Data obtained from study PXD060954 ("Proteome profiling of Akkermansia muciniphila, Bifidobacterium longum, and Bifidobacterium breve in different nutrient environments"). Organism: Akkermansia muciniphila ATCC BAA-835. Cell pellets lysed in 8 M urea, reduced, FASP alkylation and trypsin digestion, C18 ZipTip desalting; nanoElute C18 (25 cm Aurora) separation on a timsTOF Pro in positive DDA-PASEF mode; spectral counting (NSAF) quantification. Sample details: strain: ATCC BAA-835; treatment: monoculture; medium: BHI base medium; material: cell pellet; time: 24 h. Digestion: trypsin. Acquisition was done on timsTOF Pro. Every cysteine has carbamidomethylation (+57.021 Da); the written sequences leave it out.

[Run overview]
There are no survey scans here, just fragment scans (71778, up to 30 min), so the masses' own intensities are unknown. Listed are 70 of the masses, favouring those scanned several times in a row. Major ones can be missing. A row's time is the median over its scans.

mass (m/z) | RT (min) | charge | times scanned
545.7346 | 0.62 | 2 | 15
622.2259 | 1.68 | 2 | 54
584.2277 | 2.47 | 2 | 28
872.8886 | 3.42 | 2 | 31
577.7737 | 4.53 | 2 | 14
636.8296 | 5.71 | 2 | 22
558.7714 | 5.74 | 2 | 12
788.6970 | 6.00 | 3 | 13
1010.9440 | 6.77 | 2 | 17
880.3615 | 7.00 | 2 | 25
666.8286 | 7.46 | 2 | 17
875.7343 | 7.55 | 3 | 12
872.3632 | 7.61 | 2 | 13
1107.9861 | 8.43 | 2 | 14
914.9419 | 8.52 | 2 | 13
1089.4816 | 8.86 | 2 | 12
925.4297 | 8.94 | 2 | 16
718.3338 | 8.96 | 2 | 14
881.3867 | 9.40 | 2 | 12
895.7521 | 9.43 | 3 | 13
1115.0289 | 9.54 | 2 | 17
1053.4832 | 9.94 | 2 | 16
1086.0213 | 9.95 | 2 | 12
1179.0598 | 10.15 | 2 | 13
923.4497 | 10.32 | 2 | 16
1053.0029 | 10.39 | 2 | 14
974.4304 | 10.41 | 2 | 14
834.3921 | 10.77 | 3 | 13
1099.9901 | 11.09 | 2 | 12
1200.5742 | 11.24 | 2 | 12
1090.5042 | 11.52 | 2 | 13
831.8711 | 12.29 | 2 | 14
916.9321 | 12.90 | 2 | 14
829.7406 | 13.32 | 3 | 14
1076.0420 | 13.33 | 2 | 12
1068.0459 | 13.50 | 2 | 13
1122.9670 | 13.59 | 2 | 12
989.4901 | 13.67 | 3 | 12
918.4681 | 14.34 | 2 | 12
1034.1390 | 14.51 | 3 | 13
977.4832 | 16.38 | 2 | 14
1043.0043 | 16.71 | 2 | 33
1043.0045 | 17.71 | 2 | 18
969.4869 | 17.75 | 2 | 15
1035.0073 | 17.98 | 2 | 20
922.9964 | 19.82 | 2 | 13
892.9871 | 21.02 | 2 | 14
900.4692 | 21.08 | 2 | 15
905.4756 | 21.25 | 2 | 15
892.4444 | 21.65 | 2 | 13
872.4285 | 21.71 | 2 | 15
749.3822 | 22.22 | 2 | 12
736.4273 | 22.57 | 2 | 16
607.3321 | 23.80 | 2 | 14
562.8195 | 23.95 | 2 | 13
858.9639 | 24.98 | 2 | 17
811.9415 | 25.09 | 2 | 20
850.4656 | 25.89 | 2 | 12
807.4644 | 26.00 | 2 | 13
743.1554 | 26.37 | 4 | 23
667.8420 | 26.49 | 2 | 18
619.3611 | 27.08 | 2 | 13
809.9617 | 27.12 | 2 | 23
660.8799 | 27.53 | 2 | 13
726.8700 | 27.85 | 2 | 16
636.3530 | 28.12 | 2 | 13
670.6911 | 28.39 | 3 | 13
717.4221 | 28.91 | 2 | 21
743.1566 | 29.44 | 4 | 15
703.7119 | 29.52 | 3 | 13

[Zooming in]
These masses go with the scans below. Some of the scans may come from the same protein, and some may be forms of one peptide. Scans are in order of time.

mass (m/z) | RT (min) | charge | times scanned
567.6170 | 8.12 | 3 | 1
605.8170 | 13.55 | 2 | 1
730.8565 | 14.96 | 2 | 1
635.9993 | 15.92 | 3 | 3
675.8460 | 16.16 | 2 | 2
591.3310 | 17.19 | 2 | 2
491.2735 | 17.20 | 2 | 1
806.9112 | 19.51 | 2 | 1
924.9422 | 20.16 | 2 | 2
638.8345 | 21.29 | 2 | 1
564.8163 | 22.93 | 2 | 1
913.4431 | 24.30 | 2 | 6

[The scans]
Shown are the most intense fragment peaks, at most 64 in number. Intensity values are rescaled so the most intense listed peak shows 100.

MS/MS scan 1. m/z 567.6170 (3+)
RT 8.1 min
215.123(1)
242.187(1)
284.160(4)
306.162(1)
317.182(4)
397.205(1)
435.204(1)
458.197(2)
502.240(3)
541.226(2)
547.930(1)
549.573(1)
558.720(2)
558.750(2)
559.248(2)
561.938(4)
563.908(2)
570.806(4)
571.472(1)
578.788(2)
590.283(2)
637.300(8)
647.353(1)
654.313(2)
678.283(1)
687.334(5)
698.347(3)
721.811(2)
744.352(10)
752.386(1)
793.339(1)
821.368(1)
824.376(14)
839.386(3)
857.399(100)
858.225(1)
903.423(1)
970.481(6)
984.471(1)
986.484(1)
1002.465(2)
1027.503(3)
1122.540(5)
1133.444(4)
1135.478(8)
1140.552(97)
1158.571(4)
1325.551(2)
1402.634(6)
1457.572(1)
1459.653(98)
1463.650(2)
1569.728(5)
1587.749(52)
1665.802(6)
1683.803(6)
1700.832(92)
Rank 1: LKGEDRPINNEEMR
Conf.: very high
Peak annotations: b2 at 242.187, y2 at 306.162, y3 at 435.204, GEDR internal at 458.197, prec-NH3+++ at 561.938, y10++ at 637.300, y5 at 678.283, b12++ at 698.347, y12-NH3++ at 721.811, y8-H2O at 984.471, y8 at 1002.465, y9-H2O at 1140.552, y9 at 1158.571, y11 at 1402.634, y12 at 1459.653, y13-H2O at 1569.728, y13 at 1587.749, prec at 1700.832

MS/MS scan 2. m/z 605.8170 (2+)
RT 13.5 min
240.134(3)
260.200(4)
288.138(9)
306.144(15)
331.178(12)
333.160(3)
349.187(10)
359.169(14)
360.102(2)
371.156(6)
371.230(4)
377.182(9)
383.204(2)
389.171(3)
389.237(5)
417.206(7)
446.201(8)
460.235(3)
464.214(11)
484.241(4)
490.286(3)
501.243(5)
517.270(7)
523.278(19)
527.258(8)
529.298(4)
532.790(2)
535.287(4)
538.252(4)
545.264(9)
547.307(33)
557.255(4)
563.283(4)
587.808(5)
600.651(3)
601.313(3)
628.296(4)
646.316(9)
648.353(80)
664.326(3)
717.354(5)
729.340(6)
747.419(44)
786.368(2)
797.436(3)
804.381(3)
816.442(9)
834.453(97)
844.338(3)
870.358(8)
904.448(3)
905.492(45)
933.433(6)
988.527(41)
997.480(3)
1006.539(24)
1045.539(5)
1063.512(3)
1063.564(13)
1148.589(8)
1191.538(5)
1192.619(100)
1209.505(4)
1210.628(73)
Rank 1: FGTASVTGTELK
Conf.: very high
Peak annotations: y2 at 260.200, b3-H2O at 288.138, b3 at 306.144, a4 at 349.187, b4-H2O at 359.169, y3-H2O at 371.230, b4 at 377.182, y3 at 389.237, b5-H2O at 446.201, b5 at 464.214, y4 at 490.286, y11-H2O++ at 523.278, y5-H2O at 529.298, a6 at 535.287, b6-H2O at 545.264, y5 at 547.307, b6 at 563.283, b7-H2O at 646.316, y6 at 648.353, b7 at 664.326, y7 at 747.419, b9-H2O at 804.381, y8-H2O at 816.442, y8 at 834.453, y9 at 905.492, b10-H2O at 933.433, y10-H2O at 988.527, y10 at 1006.539, y11-H2O at 1045.539, y11 at 1063.564, prec at 1210.628

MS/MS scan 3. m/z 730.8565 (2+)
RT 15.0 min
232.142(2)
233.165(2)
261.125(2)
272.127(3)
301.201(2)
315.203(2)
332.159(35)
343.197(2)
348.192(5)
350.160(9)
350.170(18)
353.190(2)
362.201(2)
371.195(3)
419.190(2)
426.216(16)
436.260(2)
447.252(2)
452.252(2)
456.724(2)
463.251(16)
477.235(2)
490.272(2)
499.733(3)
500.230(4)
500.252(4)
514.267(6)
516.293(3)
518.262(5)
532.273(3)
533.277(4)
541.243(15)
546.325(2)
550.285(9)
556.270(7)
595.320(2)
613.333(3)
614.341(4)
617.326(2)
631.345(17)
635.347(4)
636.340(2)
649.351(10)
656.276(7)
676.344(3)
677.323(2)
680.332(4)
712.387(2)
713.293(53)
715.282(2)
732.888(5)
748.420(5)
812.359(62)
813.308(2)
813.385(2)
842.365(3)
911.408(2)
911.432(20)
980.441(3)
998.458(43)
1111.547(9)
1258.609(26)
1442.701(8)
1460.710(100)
Rank 1: TTFISVVGDDGHGR
Conf.: very high
Peak annotations: y2 at 232.142, b3-H2O at 332.159, SVVG internal at 343.197, FIS internal at 348.192, b3 at 350.170, y4 at 426.216, b4 at 463.251, y10++ at 499.733, b5-H2O at 532.273, y5 at 541.243, b5 at 550.285, y11++ at 556.270, b6-H2O at 631.345, b6 at 649.351, y6 at 656.276, y13++ at 680.332, y7 at 713.293, b7 at 748.420, y8 at 812.359, y9 at 911.432, y10-H2O at 980.441, y10 at 998.458, y11 at 1111.547, y12 at 1258.609, prec at 1460.710

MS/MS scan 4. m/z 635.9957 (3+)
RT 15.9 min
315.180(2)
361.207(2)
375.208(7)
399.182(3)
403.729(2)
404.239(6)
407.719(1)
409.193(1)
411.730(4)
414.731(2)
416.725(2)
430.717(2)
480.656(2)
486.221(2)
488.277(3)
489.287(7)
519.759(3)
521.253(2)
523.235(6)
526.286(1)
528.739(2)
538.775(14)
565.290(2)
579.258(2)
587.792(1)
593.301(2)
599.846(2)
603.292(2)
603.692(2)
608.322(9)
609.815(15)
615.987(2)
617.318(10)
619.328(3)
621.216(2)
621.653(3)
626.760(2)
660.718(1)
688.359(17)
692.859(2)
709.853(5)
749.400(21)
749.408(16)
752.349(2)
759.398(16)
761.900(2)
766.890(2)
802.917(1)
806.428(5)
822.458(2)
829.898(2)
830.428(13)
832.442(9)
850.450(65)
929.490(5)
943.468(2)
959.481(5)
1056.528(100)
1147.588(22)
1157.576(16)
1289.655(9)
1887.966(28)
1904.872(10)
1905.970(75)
Rank 1: HRDNILTPEAAAELAER
Conf.: very high
Peak annotations: b6++ at 375.208, b3 at 409.193, b7-H2O++ at 416.725, y4 at 488.277, y10-H2O++ at 519.759, b4 at 523.235, b9++ at 538.775, b10-H2O++ at 565.290, b11++ at 609.815, y5 at 617.318, y6 at 688.359, b13++ at 709.853, y14++ at 749.400, b6 at 749.408, y7 at 759.398, a7 at 822.458, y8 at 830.428, b7-H2O at 832.442, b7 at 850.450, b8-H2O at 929.490, y9 at 959.481, y10 at 1056.528, b10 at 1147.588, y11 at 1157.576, b12 at 1289.655, prec at 1905.970

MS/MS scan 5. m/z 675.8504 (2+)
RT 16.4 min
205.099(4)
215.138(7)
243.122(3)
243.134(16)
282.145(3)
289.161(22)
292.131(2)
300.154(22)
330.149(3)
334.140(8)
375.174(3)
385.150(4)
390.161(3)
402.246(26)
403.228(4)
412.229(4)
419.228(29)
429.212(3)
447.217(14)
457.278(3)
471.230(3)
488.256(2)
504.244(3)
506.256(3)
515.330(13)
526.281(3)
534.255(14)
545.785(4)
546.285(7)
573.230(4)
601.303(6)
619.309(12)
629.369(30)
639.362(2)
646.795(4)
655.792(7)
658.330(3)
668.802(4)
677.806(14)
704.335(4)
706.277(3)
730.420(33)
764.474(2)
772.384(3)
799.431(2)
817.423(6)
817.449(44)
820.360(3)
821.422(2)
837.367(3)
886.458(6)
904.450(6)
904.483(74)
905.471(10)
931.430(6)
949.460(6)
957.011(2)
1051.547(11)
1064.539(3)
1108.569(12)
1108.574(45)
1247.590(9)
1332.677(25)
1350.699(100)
Rank 1: LEGFSSTNIINR
Conf.: very high
Peak annotations: a2 at 215.138, b2 at 243.134, b3-H2O at 282.145, y2 at 289.161, GFS internal at 292.131, b3 at 300.154, EGF internal at 334.140, SSTN internal at 390.161, y3 at 402.246, a4 at 419.228, b4-H2O at 429.212, b4 at 447.217, a5 at 506.256, y4 at 515.330, y9++ at 526.281, b5 at 534.255, y10-H2O++ at 545.785, y11++ at 619.309, y5 at 629.369, y6 at 730.420, y7-H2O at 799.431, y7 at 817.449, y8 at 904.483, b9 at 949.460, y9 at 1051.547, y10 at 1108.574, prec at 1350.699

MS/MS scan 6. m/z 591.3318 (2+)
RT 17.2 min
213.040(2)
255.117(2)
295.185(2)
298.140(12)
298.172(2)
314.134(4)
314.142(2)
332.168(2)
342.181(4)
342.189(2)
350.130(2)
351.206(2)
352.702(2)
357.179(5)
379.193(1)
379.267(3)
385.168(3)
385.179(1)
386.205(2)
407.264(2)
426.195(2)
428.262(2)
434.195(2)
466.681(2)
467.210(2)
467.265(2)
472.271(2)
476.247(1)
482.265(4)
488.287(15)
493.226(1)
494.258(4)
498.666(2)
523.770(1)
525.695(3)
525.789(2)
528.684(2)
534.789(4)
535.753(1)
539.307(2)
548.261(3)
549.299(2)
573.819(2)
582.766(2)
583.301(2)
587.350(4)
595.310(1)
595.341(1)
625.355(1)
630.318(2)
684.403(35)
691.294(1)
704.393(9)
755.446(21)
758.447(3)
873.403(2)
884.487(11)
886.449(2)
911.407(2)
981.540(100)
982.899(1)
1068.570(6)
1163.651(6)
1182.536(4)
Rank 1: ISPEAPVPIMK
Conf.: very high
Peak annotations: PEA internal at 298.140, b3 at 298.172, SPE internal at 314.134, PIM internal at 342.181, SPEA internal at 385.168, PVPI internal at 407.264, y9-H2O++ at 482.265, y4 at 488.287, PEAPV internal at 494.258, y10-H2O++ at 525.789, y10++ at 534.789, y5 at 587.350, b6 at 595.310, y6 at 684.403, y7 at 755.446, y8 at 884.487, y9 at 981.540, y10 at 1068.570

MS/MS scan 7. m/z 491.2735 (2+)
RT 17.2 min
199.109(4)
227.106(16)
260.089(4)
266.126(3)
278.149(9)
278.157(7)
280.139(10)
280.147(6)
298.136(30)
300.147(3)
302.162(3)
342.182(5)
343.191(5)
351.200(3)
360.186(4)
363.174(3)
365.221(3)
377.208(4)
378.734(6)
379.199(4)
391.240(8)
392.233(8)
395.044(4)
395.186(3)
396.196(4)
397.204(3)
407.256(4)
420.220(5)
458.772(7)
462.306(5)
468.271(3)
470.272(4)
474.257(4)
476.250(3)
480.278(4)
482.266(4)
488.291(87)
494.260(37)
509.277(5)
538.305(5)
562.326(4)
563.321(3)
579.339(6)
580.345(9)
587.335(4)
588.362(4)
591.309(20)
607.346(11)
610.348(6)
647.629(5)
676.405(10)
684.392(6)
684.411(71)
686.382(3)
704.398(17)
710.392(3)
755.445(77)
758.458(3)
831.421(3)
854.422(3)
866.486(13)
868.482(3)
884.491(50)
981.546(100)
Relative to scan 6, this peptide measures about 200.12 Da lighter. Recurring here: scan 6's y4, y6, y7 and y8. Shifted by that mass: scan 6's b6 to 395.186 (b4 here).
Rank 1: PEAPVPIMK
Conf.: very high
Peak annotations: a2 at 199.109, b2 at 227.106, y2 at 278.157, b3 at 298.136, PIM internal at 342.182, APVP internal at 365.221, y3 at 391.240, b4 at 395.186, b5-H2O at 476.250, prec-H2O++ at 482.266, y4 at 488.291, b5 at 494.260, PVPIM internal at 538.305, a6 at 563.321, b6 at 591.309, a7 at 676.405, y6 at 684.411, b7-H2O at 686.382, b7 at 704.398, y7 at 755.445, y8-H2O at 866.486, y8 at 884.491, prec at 981.546

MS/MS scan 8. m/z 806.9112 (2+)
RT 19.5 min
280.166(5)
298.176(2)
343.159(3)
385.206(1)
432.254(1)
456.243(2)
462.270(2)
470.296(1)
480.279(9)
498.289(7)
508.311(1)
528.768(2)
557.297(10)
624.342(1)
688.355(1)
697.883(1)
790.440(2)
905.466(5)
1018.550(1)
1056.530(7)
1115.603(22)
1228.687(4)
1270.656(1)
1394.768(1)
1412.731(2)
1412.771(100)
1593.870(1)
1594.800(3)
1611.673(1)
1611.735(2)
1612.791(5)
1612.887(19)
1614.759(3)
Against scan 4, this peptide measures about 293.16 Da lighter. Shared peaks include scan 4's y6 and y10. Moved by the same mass: scan 4's b6 to 456.243 (b4 here), b7 to 557.297 (b5 here).
Rank 1: DNILTPEAAAELAER
Conf.: high
Peak annotations: b3 at 343.159, b4 at 456.243, y10++ at 528.768, b5 at 557.297, y6 at 688.355, y10 at 1056.530, y12 at 1270.656
Likely co-fragmented peptide: TVPSLPLNGTTVIGSR [z=2] - b3 at 298.176, b4 at 385.206, y4 at 432.254, b5 at 498.289, y8 at 790.440

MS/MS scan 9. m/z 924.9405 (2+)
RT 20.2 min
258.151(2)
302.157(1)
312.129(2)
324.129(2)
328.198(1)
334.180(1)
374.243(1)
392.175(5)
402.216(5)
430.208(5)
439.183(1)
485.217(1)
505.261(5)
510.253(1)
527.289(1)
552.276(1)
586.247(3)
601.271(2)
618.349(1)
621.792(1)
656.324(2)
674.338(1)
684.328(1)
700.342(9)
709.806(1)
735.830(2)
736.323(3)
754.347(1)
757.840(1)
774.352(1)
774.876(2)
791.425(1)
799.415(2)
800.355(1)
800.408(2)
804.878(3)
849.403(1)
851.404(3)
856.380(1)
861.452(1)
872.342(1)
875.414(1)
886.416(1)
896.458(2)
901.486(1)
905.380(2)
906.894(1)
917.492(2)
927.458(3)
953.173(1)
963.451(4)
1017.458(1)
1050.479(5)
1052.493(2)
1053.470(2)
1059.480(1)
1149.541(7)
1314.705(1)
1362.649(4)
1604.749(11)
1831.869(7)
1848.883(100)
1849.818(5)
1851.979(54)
Rank 1: MLGGAGNVVSNLCALGCR
Conf.: very high
Peak annotations: b3 at 302.157, y3 at 392.175, a5 at 402.216, b5 at 430.208, y4 at 505.261, b7 at 601.271, b8 at 700.342, y6 at 736.323, b9 at 799.415, y7 at 849.403, y8 at 963.451, y9 at 1050.479, y10 at 1149.541, y12 at 1362.649, y16 at 1604.749, prec at 1848.883

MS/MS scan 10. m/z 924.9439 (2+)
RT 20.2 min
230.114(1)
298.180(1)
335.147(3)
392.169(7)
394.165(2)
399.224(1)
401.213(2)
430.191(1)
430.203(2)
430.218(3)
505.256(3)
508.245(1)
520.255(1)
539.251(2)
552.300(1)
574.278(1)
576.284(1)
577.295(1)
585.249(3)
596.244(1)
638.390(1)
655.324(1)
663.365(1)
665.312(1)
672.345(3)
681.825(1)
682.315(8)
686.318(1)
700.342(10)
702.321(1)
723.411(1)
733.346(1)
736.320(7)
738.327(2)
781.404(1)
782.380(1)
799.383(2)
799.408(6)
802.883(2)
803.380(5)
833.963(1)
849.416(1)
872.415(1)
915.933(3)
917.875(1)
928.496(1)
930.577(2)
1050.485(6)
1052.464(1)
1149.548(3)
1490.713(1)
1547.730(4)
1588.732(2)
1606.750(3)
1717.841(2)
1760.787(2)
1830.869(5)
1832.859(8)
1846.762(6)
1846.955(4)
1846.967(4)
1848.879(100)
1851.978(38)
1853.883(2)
The same precursor as scan 9 and at about the same time. Shared peaks include scan 9's b8, b9, y3, y4, y6, y7, y9 and y10.
Rank 1: MLGGAGNVVSNLCALGCR
Conf.: very high
Peak annotations: y2 at 335.147, y3 at 392.169, b5 at 430.218, y4 at 505.256, y5 at 576.284, a8 at 672.345, y12++ at 681.825, b8 at 700.342, y6 at 736.320, b9-H2O at 781.404, b9-NH3 at 782.380, b9 at 799.408, y16++ at 802.883, y7 at 849.416, prec-H2O++ at 915.933, y9 at 1050.485, y10 at 1149.548, y14 at 1490.713, y15 at 1547.730, y17 at 1717.841, prec at 1848.879

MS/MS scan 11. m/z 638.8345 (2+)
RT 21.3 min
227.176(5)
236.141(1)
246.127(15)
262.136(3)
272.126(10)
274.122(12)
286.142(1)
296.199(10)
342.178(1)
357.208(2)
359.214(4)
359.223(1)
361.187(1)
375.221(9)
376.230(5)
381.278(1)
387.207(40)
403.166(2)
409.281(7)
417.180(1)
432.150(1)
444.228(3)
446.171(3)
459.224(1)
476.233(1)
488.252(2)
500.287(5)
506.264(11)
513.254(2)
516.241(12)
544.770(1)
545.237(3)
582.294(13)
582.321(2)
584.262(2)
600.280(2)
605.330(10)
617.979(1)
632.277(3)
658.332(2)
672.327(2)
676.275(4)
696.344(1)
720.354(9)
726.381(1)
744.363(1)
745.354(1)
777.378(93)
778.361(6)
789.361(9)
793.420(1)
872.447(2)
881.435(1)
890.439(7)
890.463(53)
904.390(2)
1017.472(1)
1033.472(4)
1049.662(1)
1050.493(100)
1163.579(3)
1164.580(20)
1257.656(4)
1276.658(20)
Rank 1: ILCIGDVMLDK
Conf.: very high
Peak annotations: b2 at 227.176, LC-CO internal at 246.127, y2 at 262.136, GDV internal at 272.126, LC internal at 274.122, y3-H2O at 357.208, a3 at 359.214, y3 at 375.221, b3 at 387.207, GDVM internal at 403.166, LCIG internal at 444.228, CIGD internal at 446.171, DVML internal at 459.224, y4-H2O at 488.252, b4 at 500.287, y4 at 506.264, y10++ at 582.294, y5 at 605.330, b6 at 672.327, y6 at 720.354, y7 at 777.378, y8-H2O at 872.447, y8 at 890.463, y9-NH3 at 1033.472, y9 at 1050.493, y10 at 1163.579, prec at 1276.658

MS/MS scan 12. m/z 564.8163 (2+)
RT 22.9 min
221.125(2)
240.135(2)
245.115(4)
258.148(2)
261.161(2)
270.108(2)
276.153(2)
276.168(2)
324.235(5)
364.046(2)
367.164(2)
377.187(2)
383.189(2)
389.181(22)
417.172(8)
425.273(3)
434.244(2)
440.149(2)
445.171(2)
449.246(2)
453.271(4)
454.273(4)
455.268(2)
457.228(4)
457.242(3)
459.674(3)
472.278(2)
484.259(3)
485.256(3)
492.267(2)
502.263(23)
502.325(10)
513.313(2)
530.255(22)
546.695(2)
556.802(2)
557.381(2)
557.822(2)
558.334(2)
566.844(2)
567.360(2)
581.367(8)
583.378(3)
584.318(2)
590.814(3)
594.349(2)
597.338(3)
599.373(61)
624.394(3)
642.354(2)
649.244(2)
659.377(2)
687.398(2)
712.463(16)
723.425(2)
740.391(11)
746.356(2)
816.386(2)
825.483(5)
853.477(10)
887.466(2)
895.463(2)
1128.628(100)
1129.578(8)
Rank 1: EDTALPLIEK
Conf.: high
Peak annotations: y2-H2O at 258.148, y2 at 276.153, PLIE internal at 453.271, y4 at 502.325, b5 at 530.255, y5-H2O at 581.367, y5 at 599.373, y6 at 712.463, b7 at 740.391, b8 at 853.477

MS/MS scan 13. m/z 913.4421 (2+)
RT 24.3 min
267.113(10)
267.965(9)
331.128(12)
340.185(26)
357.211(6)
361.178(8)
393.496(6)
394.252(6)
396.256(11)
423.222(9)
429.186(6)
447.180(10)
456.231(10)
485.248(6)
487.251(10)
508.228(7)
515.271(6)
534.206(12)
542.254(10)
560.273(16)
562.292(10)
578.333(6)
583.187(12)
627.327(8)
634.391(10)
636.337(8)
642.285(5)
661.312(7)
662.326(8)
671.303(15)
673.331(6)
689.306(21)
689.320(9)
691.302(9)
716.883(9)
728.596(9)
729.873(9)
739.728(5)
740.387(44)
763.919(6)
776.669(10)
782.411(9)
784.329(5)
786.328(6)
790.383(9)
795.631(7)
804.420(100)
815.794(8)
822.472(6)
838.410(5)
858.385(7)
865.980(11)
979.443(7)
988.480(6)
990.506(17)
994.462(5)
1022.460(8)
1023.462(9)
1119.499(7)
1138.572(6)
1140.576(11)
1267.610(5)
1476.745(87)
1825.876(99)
Rank 1: EGYPLEFWPEGQFVK
Conf.: very high
Peak annotations: PLE internal at 340.185, b4 at 447.180, y8-NH3++ at 487.251, b5-H2O at 542.254, b5 at 560.273, y5 at 578.333, b6-H2O at 671.303, PLEFW internal at 673.331, b6 at 689.320, y12-H2O++ at 729.873, y7 at 804.420, y8 at 990.506, a8 at 994.462, b8 at 1022.460, b8 13C at 1023.462, b9 at 1119.499, y12 at 1476.745, prec at 1825.876

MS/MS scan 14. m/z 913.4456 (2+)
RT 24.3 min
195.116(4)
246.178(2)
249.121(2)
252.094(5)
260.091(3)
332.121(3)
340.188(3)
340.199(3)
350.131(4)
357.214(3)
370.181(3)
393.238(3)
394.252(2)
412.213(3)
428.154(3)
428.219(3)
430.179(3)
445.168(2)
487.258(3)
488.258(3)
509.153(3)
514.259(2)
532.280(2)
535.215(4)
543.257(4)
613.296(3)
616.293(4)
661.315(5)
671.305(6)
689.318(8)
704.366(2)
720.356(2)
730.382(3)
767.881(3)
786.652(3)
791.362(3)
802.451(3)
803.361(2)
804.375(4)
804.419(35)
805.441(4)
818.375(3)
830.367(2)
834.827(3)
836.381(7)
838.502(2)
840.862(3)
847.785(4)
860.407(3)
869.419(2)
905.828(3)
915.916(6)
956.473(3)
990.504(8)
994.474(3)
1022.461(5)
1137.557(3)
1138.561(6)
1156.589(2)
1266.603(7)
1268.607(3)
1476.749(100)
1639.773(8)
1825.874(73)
The same precursor as scan 13 and at about the same time. Shared peaks include that scan's b6, b8, y7, y8 and y12.
Rank 1: EGYPLEFWPEGQFVK
Conf.: high
Peak annotations: y2 at 246.178, b3-H2O at 332.121, PLE internal at 340.188, b3 at 350.131, a6 at 661.315, b6-H2O at 671.305, b6 at 689.318, y7 at 804.419, b7-H2O at 818.375, b7 at 836.381, y8 at 990.504, b8 at 1022.461, y9 at 1137.557, y10 at 1266.603, y12 at 1476.749, prec at 1825.874

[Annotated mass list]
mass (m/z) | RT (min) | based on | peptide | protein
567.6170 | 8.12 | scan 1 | LKGEDRPINNEEMR | hldE
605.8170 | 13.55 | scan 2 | FGTASVTGTELK | hldE
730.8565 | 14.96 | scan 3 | TTFISVVGDDGHGR | hldE
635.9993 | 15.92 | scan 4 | HRDNILTPEAAAELAER | hldE
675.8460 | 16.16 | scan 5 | LEGFSSTNIINR | hldE
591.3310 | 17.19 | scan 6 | ISPEAPVPIMK | hldE
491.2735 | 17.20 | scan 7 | PEAPVPIMK | hldE
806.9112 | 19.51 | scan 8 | DNILTPEAAAELAER | hldE
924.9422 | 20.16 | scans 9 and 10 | MLGGAGNVVSNLCALGCR | hldE
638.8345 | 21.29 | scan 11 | ILCIGDVMLDK | hldE
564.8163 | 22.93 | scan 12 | EDTALPLIEK | hldE
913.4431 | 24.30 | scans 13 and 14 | EGYPLEFWPEGQFVK | hldE

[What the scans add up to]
- Scans 1, 2, 3, 4, 5, 6, 7, 8, 9, 10, 11, 12, 13 and 14: 12 peptides of Bifunctional protein HldE (hldE, B2UNE1). These scans cover residues 16-26, 35-45, 52-83, 313-324, 339-355, 404-417, 435-444, 453-467 and 479-490 of its 496 residues.